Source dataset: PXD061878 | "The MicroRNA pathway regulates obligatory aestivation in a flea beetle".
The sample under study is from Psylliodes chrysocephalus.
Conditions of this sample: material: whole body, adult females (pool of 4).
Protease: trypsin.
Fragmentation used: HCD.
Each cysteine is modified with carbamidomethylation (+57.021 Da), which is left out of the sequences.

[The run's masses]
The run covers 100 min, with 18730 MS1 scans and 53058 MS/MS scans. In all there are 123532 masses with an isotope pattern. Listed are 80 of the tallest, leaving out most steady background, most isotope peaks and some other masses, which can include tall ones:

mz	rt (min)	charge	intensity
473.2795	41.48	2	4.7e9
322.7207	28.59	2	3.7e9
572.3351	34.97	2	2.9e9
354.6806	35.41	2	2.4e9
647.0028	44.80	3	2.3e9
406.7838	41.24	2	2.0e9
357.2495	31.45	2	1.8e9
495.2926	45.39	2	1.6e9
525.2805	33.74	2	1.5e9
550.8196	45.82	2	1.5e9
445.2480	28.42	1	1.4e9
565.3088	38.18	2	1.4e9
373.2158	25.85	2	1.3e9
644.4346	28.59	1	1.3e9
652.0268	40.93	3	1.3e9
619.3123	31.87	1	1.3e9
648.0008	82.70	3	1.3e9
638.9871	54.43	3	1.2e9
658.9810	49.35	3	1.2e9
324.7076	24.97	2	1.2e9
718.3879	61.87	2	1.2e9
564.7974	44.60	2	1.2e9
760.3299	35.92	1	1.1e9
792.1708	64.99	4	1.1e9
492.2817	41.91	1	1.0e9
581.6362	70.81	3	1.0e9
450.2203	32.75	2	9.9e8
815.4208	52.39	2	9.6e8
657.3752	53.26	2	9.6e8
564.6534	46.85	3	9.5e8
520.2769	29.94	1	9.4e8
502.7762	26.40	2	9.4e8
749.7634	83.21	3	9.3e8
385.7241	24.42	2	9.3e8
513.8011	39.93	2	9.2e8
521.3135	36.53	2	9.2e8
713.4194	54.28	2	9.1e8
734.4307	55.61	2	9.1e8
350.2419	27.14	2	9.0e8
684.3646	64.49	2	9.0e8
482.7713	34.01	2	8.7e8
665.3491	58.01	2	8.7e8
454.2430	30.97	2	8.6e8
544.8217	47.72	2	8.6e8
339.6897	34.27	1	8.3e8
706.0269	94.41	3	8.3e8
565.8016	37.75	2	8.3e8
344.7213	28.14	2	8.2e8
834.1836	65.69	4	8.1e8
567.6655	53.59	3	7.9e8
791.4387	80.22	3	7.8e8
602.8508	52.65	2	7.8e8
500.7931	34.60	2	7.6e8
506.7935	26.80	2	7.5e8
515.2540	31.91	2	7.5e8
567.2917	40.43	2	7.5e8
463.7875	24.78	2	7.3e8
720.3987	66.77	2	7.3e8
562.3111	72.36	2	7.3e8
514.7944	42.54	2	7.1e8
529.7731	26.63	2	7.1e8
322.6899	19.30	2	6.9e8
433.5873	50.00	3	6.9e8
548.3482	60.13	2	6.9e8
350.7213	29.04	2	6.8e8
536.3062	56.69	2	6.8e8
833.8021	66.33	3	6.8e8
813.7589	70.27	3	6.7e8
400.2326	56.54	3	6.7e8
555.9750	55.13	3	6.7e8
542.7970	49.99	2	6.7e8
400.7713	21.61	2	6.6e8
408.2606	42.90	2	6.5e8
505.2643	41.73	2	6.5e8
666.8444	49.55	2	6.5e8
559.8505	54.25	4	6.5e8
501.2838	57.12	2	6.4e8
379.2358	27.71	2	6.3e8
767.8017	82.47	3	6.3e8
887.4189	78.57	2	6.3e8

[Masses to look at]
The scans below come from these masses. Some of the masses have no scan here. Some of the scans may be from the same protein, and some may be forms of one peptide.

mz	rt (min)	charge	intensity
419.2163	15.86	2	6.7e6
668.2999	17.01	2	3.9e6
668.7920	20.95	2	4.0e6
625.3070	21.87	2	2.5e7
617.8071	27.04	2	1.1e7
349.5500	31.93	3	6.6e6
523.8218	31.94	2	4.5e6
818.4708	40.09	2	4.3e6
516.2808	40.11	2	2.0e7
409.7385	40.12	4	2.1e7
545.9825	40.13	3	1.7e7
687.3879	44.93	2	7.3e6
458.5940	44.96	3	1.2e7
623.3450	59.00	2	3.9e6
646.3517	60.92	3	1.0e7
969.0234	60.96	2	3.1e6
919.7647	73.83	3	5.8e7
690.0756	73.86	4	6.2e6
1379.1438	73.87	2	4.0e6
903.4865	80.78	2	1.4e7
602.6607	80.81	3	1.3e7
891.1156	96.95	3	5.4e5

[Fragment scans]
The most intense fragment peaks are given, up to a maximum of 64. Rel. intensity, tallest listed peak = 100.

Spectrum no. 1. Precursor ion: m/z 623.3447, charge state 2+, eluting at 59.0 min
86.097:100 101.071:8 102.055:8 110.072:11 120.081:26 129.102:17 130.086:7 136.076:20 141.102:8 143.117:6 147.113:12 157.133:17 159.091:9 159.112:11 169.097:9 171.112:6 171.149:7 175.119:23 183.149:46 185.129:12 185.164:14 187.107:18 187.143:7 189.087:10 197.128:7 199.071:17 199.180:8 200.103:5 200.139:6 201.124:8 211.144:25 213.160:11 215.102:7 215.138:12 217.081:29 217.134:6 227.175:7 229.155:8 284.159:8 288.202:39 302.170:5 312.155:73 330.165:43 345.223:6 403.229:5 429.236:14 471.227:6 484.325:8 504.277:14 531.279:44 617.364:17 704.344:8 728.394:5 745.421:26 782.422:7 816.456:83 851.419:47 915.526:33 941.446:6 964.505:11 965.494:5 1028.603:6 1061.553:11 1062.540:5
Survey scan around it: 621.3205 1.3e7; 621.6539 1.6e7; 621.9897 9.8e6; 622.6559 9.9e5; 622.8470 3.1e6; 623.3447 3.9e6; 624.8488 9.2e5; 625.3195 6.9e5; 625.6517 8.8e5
What each peak is:
* 86.097 = immonium L/I
* 101.071 = immonium Q
* 143.117 = int VA-CO
* 171.112 = int VA
* 175.119 = y1
* 185.164 = int LV-CO
* 187.143 = int TL-CO
* 189.087 = a2
* 197.128 = int TL-H2O
* 199.071 = b2-H2O
* 200.103 = int AQ
* 213.160 = int LV
* 215.138 = int TL
* 217.081 = b2
* 288.202 = y2
* 302.170 = a3
* 312.155 = b3-H2O
* 330.165 = b3
* 403.229 = y3
* 429.236 = b4
* 504.277 = y4
* 617.364 = y5
* 728.394 = y6-NH3
* 745.421 = y6
* 816.456 = y7
* 915.526 = y8
* 1028.603 = y9
Ranked matches: {"DTLVAQITDLR via the M+1 peak": "good", "LAPIFDELAEK": "speculative"}
The evidence is split between these peptides.

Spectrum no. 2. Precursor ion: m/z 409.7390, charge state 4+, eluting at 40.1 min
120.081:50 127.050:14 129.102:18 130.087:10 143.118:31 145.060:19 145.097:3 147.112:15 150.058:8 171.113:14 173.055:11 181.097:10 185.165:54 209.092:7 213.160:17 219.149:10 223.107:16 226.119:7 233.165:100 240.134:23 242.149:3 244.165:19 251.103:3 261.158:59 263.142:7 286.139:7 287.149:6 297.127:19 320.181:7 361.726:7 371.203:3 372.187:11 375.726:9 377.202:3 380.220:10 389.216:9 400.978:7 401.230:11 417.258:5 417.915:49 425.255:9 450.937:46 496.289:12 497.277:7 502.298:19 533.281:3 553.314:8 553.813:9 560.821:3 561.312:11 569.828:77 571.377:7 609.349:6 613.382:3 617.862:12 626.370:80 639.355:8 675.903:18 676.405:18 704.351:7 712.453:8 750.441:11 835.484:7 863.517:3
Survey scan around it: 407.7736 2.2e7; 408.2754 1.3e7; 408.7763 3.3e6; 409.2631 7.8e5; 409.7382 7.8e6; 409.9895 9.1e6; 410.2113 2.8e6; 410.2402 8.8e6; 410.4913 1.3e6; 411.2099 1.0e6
What each peak is:
* 120.081 = immonium F
* 129.102 = y1-H2O
* 130.087 = y1-NH3
* 143.118 = int GL-CO
* 145.060 = a2
* 147.112 = y1
* 171.113 = int GL
* 173.055 = b2
* 185.165 = int LV-CO
* 213.160 = int LV
* 242.149 = int LQ
* 261.158 = y2
* 286.139 = b3
* 320.181 = y5^2+
* 371.203 = y3-H2O
* 372.187 = y3-NH3
* 380.220 = y9^3+
* 389.216 = y3
* 401.230 = b7^2+
* 417.258 = int LFR
* 417.915 = y10^3+
* 450.937 = y11^3+
* 496.289 = y8^2+
* 497.277 = b13^3+
* 502.298 = y4
* 561.312 = y9-NH3^2+
* 569.828 = y9^2+
* 617.862 = y10-NH3^2+
* 626.370 = y10^2+
* 639.355 = y5
* 675.903 = y11^2+
* 676.405 = y11^2+ 13C
* 835.484 = y7
Ranked matches: {"DGLVLFRPVHLQNK": "firm"}

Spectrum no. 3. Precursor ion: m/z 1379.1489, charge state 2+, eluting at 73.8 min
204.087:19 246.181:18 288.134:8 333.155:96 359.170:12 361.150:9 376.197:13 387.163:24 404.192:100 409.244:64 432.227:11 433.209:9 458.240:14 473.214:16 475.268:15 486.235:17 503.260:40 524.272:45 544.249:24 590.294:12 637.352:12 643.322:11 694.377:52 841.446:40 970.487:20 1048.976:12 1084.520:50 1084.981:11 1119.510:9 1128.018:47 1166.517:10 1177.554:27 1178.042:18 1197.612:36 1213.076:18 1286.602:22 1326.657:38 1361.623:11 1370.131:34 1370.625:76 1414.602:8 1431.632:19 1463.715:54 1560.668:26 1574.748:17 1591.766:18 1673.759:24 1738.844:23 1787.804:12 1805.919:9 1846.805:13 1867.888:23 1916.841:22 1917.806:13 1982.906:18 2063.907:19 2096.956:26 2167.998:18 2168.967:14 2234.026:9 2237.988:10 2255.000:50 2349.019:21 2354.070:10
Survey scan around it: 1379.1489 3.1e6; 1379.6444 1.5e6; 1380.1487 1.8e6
What each peak is:
* 246.181 = y2
* 333.155 = b3
* 376.197 = a4
* 387.163 = b4-NH3
* 404.192 = b4
* 409.244 = y3
* 432.227 = int NFAV
* 433.209 = int FGLD
* 475.268 = a5
* 486.235 = b5-NH3
* 503.260 = b5
* 524.272 = y4
* 590.294 = b6
* 637.352 = y5
* 643.322 = b7-H2O
* 694.377 = y6
* 841.446 = y7
* 970.487 = y8
* 1048.976 = y17^2+
* 1084.520 = y9
* 1119.510 = y19-NH3^2+
* 1128.018 = y19^2+
* 1166.517 = b11
* 1177.554 = y20^2+
* 1197.612 = y10
* 1213.076 = y21^2+
* 1286.602 = y22^2+
* 1326.657 = y11
* 1370.131 = prec-H2O^2+
* 1370.625 = prec-NH3^2+
* 1414.602 = b13-NH3
* 1431.632 = b13
* 1463.715 = y12
* 1560.668 = b14
* 1574.748 = y13-NH3
* 1591.766 = y13
* 1673.759 = b15
* 1738.844 = y14
* 1787.804 = b16
* 1867.888 = y15
* 1916.841 = b17
* 1982.906 = y16
* 2063.907 = b18
* 2096.956 = y17
* 2167.998 = y18
* 2234.026 = b20
* 2237.988 = y19-NH3
* 2255.000 = y19
* 2349.019 = b21
* 2354.070 = y20
Ranked matches: {"ANFAVSANDEFQHELNEFGLDYVK": "firm"}

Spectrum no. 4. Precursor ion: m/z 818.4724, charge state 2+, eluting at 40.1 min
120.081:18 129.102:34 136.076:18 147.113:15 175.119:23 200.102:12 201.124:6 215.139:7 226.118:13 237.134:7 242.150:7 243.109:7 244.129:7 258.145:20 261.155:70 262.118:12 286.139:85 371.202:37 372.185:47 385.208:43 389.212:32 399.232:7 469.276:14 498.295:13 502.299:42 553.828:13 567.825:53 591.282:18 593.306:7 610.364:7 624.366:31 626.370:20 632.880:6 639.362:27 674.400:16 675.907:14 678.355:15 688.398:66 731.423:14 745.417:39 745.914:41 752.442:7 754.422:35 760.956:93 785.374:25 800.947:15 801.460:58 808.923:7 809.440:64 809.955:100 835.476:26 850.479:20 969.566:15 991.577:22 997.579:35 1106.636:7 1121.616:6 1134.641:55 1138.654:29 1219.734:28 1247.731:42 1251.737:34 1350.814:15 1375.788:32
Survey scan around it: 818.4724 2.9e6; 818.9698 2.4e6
The same neutral mass as scan 2, in a different charge state and at about the same time. Shared peaks include scan 2's y1, y2, y3, y4, y5, y7, y10^2+ and y11^2+.
What each peak is:
* 120.081 = immonium F
* 129.102 = y1-H2O
* 147.113 = y1
* 237.134 = int VH
* 242.150 = int LQ
* 243.109 = int QN
* 244.129 = y2-NH3
* 258.145 = a3
* 261.155 = y2
* 286.139 = b3
* 371.202 = y3-H2O
* 372.185 = y3-NH3
* 385.208 = b4
* 389.212 = y3
* 498.295 = b5
* 502.299 = y4
* 567.825 = b10^2+
* 624.366 = b11^2+
* 626.370 = y10^2+
* 639.362 = y5
* 675.907 = y11^2+
* 688.398 = b12^2+
* 745.417 = b13^2+
* 745.914 = b13^2+ 13C
* 752.442 = y13-NH3^2+
* 760.956 = y13^2+
* 801.460 = b7
* 809.955 = prec-NH3^2+
* 835.476 = y7
* 991.577 = y8
* 997.579 = b9
* 1121.616 = y9-NH3
* 1134.641 = b10
* 1138.654 = y9
* 1219.734 = a11
* 1247.731 = b11
* 1251.737 = y10
* 1350.814 = y11
* 1375.788 = b12
Ranked matches: {"DGLVLFRPVHLQNK": "firm"}

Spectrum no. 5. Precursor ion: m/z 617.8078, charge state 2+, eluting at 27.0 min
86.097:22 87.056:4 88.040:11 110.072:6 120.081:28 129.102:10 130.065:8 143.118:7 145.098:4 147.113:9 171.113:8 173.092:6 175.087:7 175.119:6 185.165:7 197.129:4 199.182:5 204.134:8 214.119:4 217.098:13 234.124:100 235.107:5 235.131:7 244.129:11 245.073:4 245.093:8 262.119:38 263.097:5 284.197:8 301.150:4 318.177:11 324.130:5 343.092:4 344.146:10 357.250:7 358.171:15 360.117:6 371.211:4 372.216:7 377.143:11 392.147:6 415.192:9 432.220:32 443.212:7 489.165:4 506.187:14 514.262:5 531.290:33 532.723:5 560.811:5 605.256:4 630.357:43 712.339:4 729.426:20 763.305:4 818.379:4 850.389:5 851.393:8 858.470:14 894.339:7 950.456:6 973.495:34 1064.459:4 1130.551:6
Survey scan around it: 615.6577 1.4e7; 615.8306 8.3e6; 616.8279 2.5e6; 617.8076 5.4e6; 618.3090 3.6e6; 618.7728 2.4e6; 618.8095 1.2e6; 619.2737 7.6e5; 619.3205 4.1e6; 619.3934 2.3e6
What each peak is:
* 87.056 = a1
* 88.040 = immonium D
* 120.081 = immonium F
* 129.102 = y1-H2O
* 147.113 = y1
* 204.134 = y2
* 214.119 = int VN
* 234.124 = a2
* 245.093 = b2-NH3
* 262.119 = b2
* 301.150 = y3-NH3
* 318.177 = y3
* 344.146 = int DEV
* 360.117 = b3-NH3
* 377.143 = b3
* 392.147 = int FDE
* 415.192 = y4-NH3
* 432.220 = y4
* 443.212 = int DEVV
* 489.165 = b4-NH3
* 506.187 = b4
* 514.262 = y5-NH3
* 531.290 = y5
* 605.256 = b5
* 630.357 = y6
* 729.426 = y7
* 858.470 = y8
* 973.495 = y9
Ranked matches: {"NFDEVVVNNGK": "firm"}

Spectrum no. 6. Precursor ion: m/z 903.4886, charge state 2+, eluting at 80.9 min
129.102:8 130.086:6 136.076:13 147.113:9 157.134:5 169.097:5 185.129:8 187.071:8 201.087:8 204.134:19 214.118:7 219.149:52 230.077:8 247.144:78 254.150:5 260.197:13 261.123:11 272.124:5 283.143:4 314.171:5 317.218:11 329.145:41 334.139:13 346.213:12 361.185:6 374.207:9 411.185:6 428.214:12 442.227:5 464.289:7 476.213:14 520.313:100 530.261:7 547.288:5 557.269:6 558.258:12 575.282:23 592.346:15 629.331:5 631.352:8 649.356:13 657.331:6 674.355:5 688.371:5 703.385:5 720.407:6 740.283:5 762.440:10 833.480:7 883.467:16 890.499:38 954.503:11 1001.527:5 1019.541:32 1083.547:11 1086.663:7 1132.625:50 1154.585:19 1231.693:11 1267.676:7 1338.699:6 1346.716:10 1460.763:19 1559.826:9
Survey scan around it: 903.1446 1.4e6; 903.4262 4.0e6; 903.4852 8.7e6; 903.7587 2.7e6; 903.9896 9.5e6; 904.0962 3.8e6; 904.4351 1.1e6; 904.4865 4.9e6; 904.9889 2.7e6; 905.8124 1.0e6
What each peak is:
* 129.102 = y1-H2O
* 130.086 = y1-NH3
* 136.076 = immonium Y
* 147.113 = y1
* 157.134 = int AL-CO
* 185.129 = int AL
* 187.071 = int EG
* 214.118 = int VN
* 219.149 = a2
* 230.077 = int ND
* 247.144 = b2
* 260.197 = y2
* 261.123 = int PY
* 314.171 = int ALE
* 329.145 = int VND
* 346.213 = b3
* 361.185 = int FVN
* 374.207 = int PYL
* 428.214 = int VNDV
* 442.227 = int NDVL
* 476.213 = int FVND
* 520.313 = y4
* 547.288 = a5
* 557.269 = b5-H2O
* 558.258 = b5-NH3
* 575.282 = b5
* 649.356 = y5
* 657.331 = b6-NH3
* 674.355 = b6
* 762.440 = y6
* 833.480 = y7
* 890.499 = y8
* 1001.527 = y9-H2O
* 1019.541 = y9
* 1132.625 = y10
* 1231.693 = y11
* 1346.716 = y12
* 1460.763 = y13
* 1559.826 = y14
Ranked matches: {"VFVNDVLEGALEPYLK": "firm"}

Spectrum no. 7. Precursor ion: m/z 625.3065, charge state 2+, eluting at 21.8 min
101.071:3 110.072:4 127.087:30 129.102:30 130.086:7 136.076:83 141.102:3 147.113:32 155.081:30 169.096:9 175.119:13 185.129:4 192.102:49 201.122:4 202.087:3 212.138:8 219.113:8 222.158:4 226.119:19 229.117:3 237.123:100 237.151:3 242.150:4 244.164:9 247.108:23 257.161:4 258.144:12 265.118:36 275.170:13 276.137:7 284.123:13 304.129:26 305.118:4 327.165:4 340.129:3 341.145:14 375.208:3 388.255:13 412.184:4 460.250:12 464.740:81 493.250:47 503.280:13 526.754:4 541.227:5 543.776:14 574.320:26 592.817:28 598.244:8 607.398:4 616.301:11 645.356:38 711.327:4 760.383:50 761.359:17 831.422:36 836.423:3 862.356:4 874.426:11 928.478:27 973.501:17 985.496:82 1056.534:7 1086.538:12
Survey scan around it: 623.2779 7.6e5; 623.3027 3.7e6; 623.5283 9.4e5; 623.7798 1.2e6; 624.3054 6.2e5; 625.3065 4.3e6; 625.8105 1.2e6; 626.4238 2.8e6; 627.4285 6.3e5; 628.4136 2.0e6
What each peak is:
* 101.071 = immonium Q
* 127.087 = int GP-CO
* 129.102 = y1-H2O
* 130.086 = y1-NH3
* 136.076 = immonium Y
* 141.102 = int PA-CO
* 147.113 = y1
* 155.081 = int GP
* 169.096 = int PA
* 201.122 = int DI-CO
* 226.119 = int GPA
* 229.117 = int DI
* 237.123 = a2
* 242.150 = int IQ
* 247.108 = b2-H2O
* 257.161 = y2-H2O
* 258.144 = y2-NH3
* 265.118 = b2
* 275.170 = y2
* 284.123 = int PAD
* 304.129 = b3-H2O
* 327.165 = int TGPA
* 341.145 = int GPAD
* 388.255 = y3
* 464.740 = y9^2+
* 493.250 = y10^2+
* 503.280 = y4
* 541.227 = int PADAAD
* 543.776 = y11^2+
* 574.320 = y5
* 616.301 = prec-H2O^2+
* 645.356 = y6
* 760.383 = y7
* 831.422 = y8
* 862.356 = b9
* 928.478 = y9
* 985.496 = y10
* 1086.538 = y11
Ranked matches: {"YTGPADAADIQK": "firm"}

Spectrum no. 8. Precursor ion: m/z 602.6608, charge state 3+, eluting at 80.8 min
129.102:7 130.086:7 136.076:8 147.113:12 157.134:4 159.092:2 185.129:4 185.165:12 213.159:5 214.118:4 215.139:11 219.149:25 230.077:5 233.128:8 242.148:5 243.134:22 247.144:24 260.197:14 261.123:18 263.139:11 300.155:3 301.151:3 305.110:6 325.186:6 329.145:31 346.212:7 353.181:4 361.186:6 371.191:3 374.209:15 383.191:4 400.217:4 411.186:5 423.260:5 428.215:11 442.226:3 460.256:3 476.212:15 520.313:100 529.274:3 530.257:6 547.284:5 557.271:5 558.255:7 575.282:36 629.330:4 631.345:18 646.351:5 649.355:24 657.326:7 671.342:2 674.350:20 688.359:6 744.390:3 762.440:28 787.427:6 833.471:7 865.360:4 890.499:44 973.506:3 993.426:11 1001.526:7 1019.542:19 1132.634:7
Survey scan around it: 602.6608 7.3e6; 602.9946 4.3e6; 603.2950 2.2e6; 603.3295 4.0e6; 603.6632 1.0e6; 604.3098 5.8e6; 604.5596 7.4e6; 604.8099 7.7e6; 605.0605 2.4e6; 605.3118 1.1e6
Same neutral mass as scan 6, in a different charge state and at about the same time. The peaks in common include that scan's y2, y4, y5, y6, y7, y8, y9 and y10.
What each peak is:
* 129.102 = y1-H2O
* 130.086 = y1-NH3
* 136.076 = immonium Y
* 147.113 = y1
* 157.134 = int AL-CO
* 185.129 = int AL
* 185.165 = int VL-CO
* 213.159 = int VL
* 214.118 = int VN
* 215.139 = int LE-CO
* 219.149 = a2
* 230.077 = int ND
* 233.128 = int PY-CO
* 242.148 = int GAL
* 243.134 = int LE
* 247.144 = b2
* 260.197 = y2
* 261.123 = int PY
* 300.155 = int LEG
* 329.145 = int VND
* 346.212 = b3
* 361.186 = int FVN
* 371.191 = int LEGA
* 374.209 = int PYL
* 423.260 = y3
* 428.215 = int VNDV
* 442.226 = int NDVL
* 460.256 = b4
* 476.212 = int FVND
* 520.313 = y4
* 547.284 = a5
* 557.271 = b5-H2O
* 558.255 = b5-NH3
* 575.282 = b5
* 631.345 = y5-H2O
* 649.355 = y5
* 657.326 = b6-NH3
* 674.350 = b6
* 762.440 = y6
* 787.427 = b7
* 833.471 = y7
* 890.499 = y8
* 973.506 = b9
* 1001.526 = y9-H2O
* 1019.542 = y9
* 1132.634 = y10
Ranked matches: {"VFVNDVLEGALEPYLK": "firm"}

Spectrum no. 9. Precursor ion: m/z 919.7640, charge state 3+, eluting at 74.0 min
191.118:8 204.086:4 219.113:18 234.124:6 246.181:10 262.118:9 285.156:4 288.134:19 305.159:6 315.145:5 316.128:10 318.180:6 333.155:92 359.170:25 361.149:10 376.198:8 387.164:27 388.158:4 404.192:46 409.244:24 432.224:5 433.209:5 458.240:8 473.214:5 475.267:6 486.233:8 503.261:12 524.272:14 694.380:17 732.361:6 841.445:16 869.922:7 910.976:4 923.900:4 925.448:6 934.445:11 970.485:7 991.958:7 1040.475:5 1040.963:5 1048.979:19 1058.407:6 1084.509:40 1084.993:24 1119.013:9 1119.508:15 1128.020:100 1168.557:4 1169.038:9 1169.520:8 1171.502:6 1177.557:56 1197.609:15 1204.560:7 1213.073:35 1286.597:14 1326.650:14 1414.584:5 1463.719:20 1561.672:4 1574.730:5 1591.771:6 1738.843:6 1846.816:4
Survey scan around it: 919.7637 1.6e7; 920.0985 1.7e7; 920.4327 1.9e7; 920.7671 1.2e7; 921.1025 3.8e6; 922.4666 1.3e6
Same neutral mass as scan 3, in a different charge state and at about the same time. The peaks in common include scan 3's y12, y13, y14, y17^2+, y19^2+, y20^2+, y21^2+ and y22^2+.
What each peak is:
* 191.118 = int FA-CO
* 219.113 = int FA
* 234.124 = int NF-CO
* 246.181 = y2
* 262.118 = int NF
* 305.159 = a3
* 315.145 = b3-H2O
* 316.128 = b3-NH3
* 318.180 = int FAV
* 333.155 = b3
* 376.198 = a4
* 387.164 = b4-NH3
* 404.192 = b4
* 409.244 = y3
* 432.224 = int NFAV
* 433.209 = int FGLD
* 475.267 = a5
* 486.233 = b5-NH3
* 503.261 = b5
* 524.272 = y4
* 694.380 = y6
* 732.361 = y12^2+
* 841.445 = y7
* 869.922 = y14^2+
* 925.448 = y15-H2O^2+
* 934.445 = y15^2+
* 970.485 = y8
* 991.958 = y16^2+
* 1040.475 = y17-NH3^2+
* 1048.979 = y17^2+
* 1119.013 = y19-H2O^2+
* 1119.508 = y19-NH3^2+
* 1128.020 = y19^2+
* 1168.557 = y20-H2O^2+
* 1169.038 = y20-NH3^2+
* 1177.557 = y20^2+
* 1197.609 = y10
* 1204.560 = y21-NH3^2+
* 1213.073 = y21^2+
* 1286.597 = y22^2+
* 1326.650 = y11
* 1414.584 = b13-NH3
* 1463.719 = y12
* 1574.730 = y13-NH3
* 1591.771 = y13
* 1738.843 = y14
Ranked matches: {"ANFAVSANDEFQHELNEFGLDYVK": "firm"}

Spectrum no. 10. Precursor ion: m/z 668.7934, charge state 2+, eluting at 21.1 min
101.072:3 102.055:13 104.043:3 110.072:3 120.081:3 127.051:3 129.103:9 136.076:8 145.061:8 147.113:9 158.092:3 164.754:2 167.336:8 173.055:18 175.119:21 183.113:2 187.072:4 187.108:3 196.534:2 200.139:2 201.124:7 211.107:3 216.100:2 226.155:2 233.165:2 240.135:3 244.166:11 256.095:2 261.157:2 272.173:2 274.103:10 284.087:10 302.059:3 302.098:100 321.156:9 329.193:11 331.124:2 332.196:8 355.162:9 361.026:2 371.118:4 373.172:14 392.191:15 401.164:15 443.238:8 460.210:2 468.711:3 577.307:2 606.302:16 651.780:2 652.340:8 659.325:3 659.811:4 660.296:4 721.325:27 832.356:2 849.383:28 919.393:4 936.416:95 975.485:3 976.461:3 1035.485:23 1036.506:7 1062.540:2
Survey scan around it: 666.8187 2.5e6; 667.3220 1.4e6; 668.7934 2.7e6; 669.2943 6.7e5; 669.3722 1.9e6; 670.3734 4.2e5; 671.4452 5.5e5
What each peak is:
* 101.072 = immonium Q
* 102.055 = immonium E
* 136.076 = immonium Y
* 145.061 = a2
* 158.092 = y1-NH3
* 173.055 = b2
* 175.119 = y1
* 187.072 = int GE
* 187.108 = int VS
* 216.100 = int SQ
* 272.173 = y2
* 274.103 = a3
* 284.087 = b3-H2O
* 302.098 = b3
* 329.193 = y3
* 331.124 = int SQD
* 373.172 = a4
* 401.164 = b4
* 443.238 = y4
* 468.711 = y8^2+
* 606.302 = y5
* 721.325 = y6
* 832.356 = y7-NH3
* 849.383 = y7
* 919.393 = y8-NH3
* 936.416 = y8
* 1035.485 = y9
Ranked matches: {"N(deam)GEVSQDYNGPR": "firm"}

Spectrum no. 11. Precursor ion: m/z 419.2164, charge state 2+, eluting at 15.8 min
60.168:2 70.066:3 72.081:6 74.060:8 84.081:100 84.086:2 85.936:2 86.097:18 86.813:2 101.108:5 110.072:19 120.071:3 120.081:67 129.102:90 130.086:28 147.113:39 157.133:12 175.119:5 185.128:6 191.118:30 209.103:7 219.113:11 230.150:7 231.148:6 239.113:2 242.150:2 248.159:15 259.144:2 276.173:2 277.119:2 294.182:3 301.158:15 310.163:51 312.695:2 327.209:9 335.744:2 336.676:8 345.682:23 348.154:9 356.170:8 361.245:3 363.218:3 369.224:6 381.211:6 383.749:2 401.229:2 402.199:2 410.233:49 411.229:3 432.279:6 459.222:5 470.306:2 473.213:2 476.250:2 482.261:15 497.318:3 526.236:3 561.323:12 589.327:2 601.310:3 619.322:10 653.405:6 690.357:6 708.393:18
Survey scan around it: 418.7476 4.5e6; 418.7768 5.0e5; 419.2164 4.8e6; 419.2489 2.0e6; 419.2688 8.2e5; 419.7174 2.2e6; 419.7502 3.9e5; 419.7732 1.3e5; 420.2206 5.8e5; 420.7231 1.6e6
What each peak is:
* 74.060 = immonium T
* 84.081 = immonium K-NH3
* 101.108 = immonium K
* 110.072 = immonium H
* 120.081 = immonium F
* 129.102 = y1-H2O
* 130.086 = y1-NH3
* 147.113 = y1
* 191.118 = a2
* 209.103 = int AH
* 219.113 = b2
* 239.113 = int HT
* 294.182 = y2
* 301.158 = y5-H2O^2+
* 310.163 = y5^2+
* 336.676 = y6-H2O^2+
* 345.682 = y6^2+
* 356.170 = b3
* 381.211 = y3
* 473.213 = int HTSF
* 482.261 = y4
* 526.236 = b5-H2O
* 601.310 = y5-H2O
* 619.322 = y5
* 690.357 = y6
Ranked matches: {"FAHTSFK": "firm"}
Apparently also in the isolation window: KFEAITK (2+, m/z 418.75): y2 248.159, b2 276.173, y3 361.245, y4 432.279, b4 476.250, y5 561.323, y6 708.393

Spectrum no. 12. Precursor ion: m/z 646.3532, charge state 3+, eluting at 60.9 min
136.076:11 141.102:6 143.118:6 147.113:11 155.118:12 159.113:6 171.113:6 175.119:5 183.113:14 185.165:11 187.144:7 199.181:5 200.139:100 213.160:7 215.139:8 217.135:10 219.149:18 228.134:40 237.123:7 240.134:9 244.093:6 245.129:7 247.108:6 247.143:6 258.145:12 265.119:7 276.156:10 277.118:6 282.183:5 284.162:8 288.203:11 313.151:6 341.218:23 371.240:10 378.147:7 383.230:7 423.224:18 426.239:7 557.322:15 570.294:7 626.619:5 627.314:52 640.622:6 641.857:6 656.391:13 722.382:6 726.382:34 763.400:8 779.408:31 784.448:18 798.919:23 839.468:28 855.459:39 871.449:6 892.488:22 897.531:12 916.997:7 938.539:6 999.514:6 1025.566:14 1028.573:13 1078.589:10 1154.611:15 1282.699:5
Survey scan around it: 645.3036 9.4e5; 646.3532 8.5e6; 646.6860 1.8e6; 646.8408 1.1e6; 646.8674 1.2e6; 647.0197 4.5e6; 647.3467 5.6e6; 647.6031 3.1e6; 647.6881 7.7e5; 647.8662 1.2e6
What each peak is:
* 147.113 = y1
* 185.165 = int VL-CO
* 200.139 = a2
* 213.160 = int VL
* 228.134 = b2
* 244.093 = int NE
* 258.145 = y2-H2O
* 276.156 = y2
* 277.118 = int FE
* 341.218 = b3
* 423.224 = y3
* 570.294 = y4
* 627.314 = y5
* 641.857 = y11^2+
* 726.382 = y6
* 763.400 = y13^2+
* 798.919 = y14^2+
* 839.468 = y7
* 855.459 = y15^2+
* 938.539 = y8
* 999.514 = b9
* 1025.566 = y9
* 1154.611 = y10
* 1282.699 = y11
Ranked matches: {"NLLANEKESVLVGFFEK": "firm"}

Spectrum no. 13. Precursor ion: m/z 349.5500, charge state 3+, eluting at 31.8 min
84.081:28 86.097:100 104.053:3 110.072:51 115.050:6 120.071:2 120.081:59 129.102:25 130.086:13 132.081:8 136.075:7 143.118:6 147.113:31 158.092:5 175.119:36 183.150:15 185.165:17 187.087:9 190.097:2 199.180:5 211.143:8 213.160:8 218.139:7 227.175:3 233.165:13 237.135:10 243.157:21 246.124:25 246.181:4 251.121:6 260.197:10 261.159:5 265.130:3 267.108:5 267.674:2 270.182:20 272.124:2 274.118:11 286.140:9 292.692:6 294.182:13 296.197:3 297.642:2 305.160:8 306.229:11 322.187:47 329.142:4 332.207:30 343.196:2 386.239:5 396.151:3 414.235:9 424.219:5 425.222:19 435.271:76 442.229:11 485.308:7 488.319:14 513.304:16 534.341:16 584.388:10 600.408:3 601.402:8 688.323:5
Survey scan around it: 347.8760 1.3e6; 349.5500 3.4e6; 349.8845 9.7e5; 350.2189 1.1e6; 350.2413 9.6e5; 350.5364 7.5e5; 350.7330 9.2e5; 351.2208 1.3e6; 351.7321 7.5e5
What each peak is:
* 84.081 = immonium K-NH3
* 86.097 = immonium L/I
* 120.081 = immonium F
* 158.092 = y1-NH3
* 175.119 = y1
* 185.165 = int LV-CO
* 211.143 = b2-NH3
* 213.160 = int LV
* 218.139 = y3^2+
* 233.165 = int LF-CO
* 261.159 = int LF
* 267.674 = y4^2+
* 270.182 = int GLV
* 286.140 = int DGL
* 305.160 = y2-NH3
* 322.187 = y2
* 343.196 = b3
* 414.235 = int KDGL
* 435.271 = y3
* 485.308 = a5
* 513.304 = b5
* 534.341 = y4
Ranked matches: {"VKDGLVLFR": "firm"}

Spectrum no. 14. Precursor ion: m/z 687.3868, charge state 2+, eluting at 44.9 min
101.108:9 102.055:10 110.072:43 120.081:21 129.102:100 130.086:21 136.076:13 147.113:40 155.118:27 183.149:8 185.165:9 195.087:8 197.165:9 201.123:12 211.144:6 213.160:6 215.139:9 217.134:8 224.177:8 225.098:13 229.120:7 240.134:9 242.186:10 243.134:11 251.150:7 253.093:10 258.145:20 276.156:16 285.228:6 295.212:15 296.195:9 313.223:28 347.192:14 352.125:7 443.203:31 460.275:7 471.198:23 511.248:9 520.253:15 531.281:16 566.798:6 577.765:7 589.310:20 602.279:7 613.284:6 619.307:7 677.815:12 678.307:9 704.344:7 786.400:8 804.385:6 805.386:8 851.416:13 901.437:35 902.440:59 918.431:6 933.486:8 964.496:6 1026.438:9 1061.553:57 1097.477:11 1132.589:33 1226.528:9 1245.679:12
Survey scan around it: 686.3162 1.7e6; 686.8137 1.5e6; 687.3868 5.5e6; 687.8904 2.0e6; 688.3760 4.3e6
What each peak is:
* 101.108 = a1
* 102.055 = immonium E
* 120.081 = immonium F
* 129.102 = y1-H2O
* 130.086 = y1-NH3
* 147.113 = y1
* 224.177 = b2-H2O
* 242.186 = b2
* 258.145 = y2-H2O
* 276.156 = y2
* 285.228 = a3
* 295.212 = b3-H2O
* 296.195 = b3-NH3
* 313.223 = b3
* 347.192 = y3
* 460.275 = y4
* 531.281 = y9^2+
* 566.798 = y10^2+
* 602.279 = int PIFDE
* 704.344 = y6
* 851.416 = y7
* 964.496 = y8
* 1061.553 = y9
* 1132.589 = y10
* 1245.679 = y11
Ranked matches: {"KLAPIFDELAEK": "firm"}

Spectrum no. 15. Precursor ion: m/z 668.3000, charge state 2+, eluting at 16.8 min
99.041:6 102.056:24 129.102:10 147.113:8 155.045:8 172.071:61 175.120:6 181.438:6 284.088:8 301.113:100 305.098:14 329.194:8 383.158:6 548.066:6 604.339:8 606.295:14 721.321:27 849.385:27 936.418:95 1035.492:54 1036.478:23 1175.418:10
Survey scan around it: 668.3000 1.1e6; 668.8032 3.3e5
Compared with scan 10, this peptide measures about 0.99 Da lighter. Shared peaks include that scan's y1, y3, y5, y6, y7, y8 and y9. Shifted by that mass: that scan's b2 to 172.071, b3 to 301.113.
What each peak is:
* 102.056 = immonium E
* 155.045 = b2-NH3
* 172.071 = b2
* 175.120 = y1
* 284.088 = b3-NH3
* 301.113 = b3
* 329.194 = y3
* 383.158 = b4-NH3
* 606.295 = y5
* 721.321 = y6
* 849.385 = y7
* 936.418 = y8
* 1035.492 = y9
Ranked matches: {"NGEVSQDYNGPR": "firm"}

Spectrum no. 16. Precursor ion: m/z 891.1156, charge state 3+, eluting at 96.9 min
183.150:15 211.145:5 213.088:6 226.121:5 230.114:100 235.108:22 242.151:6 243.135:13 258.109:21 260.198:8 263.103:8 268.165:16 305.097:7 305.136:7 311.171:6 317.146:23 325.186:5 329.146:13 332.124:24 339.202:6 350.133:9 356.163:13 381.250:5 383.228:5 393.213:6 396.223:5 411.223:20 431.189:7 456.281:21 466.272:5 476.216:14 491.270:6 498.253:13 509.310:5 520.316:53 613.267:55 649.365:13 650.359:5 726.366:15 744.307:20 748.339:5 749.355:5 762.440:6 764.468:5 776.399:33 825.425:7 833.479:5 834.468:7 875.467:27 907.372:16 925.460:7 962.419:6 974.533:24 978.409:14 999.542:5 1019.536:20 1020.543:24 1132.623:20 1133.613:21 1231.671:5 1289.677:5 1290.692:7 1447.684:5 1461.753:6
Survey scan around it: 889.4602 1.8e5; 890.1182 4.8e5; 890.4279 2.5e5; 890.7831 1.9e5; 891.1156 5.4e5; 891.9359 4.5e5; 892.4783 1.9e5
What each peak is:
* 235.108 = a2
* 242.151 = int GAL
* 258.109 = int EGA
* 260.198 = y2
* 263.103 = b2
* 325.186 = y5^2+
* 332.124 = b3-H2O
* 350.133 = b3
* 411.223 = int ALEP
* 431.189 = b4-H2O
* 520.316 = y4
* 649.365 = y5
* 748.339 = b7
* 762.440 = y6
* 833.479 = y7
* 1019.536 = y9
* 1020.543 = y9 13C
* 1132.623 = y10
* 1231.671 = y11
* 1461.753 = y13
Ranked matches: {"DFSVEGLDVFVN(deam)DVLEGALEPYLK via the M+2 peak": "good"}

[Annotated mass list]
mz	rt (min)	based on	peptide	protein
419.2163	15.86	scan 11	FAHTSFK	Protein disulfide-isomerase (A0A9P0CMB4)
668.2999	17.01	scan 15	NGEVSQDYNGPR	Protein disulfide-isomerase (A0A9P0CMB4)
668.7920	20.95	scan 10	N(deam)GEVSQDYNGPR	Protein disulfide-isomerase (A0A9P0CMB4)
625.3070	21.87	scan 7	YTGPADAADIQK	Protein disulfide-isomerase (A0A9P0CMB4)
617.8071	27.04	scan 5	NFDEVVVNNGK	Protein disulfide-isomerase (A0A9P0CMB4)
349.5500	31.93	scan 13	VKDGLVLFR	Protein disulfide-isomerase (A0A9P0CMB4)
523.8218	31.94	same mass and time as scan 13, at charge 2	VKDGLVLFR	Protein disulfide-isomerase (A0A9P0CMB4)
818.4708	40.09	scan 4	DGLVLFRPVHLQNK	Protein disulfide-isomerase (A0A9P0CMB4)
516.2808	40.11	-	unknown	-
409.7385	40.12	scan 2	DGLVLFRPVHLQNK	Protein disulfide-isomerase (A0A9P0CMB4)
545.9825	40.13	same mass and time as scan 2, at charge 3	DGLVLFRPVHLQNK	Protein disulfide-isomerase (A0A9P0CMB4)
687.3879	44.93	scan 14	KLAPIFDELAEK	Protein disulfide-isomerase (A0A9P0CMB4)
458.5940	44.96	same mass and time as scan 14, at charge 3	KLAPIFDELAEK	Protein disulfide-isomerase (A0A9P0CMB4)
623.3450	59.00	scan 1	DTLVAQITDLR via the M+1 peak	Nucleoprotein TPR (A0A9P0CYE0)
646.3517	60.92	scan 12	NLLANEKESVLVGFFEK	Protein disulfide-isomerase (A0A9P0CMB4)
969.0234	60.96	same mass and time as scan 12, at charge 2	NLLANEKESVLVGFFEK	Protein disulfide-isomerase (A0A9P0CMB4)
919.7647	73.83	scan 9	ANFAVSANDEFQHELNEFGLDYVK	Protein disulfide-isomerase (A0A9P0CMB4)
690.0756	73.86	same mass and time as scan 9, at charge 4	ANFAVSANDEFQHELNEFGLDYVK	Protein disulfide-isomerase (A0A9P0CMB4)
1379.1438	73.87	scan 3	ANFAVSANDEFQHELNEFGLDYVK	Protein disulfide-isomerase (A0A9P0CMB4)
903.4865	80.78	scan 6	VFVNDVLEGALEPYLK	Protein disulfide-isomerase (A0A9P0CMB4)
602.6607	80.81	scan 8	VFVNDVLEGALEPYLK	Protein disulfide-isomerase (A0A9P0CMB4)
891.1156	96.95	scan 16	DFSVEGLDVFVN(deam)DVLEGALEPYLK via the M+2 peak	Protein disulfide-isomerase (A0A9P0CMB4)

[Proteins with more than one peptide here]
- Scans 2, 3, 4, 5, 6, 7, 8, 9, 10, 11, 12, 13, 14, 15 and 16: 11 peptides of Protein disulfide-isomerase (PSYICH_LOCUS4166, A0A9P0CMB4). These scans cover residues 105-116, 144-160, 181-187, 195-210, 218-229, 288-311, 331-354, 373-383 and 399-410 of its 491 residues.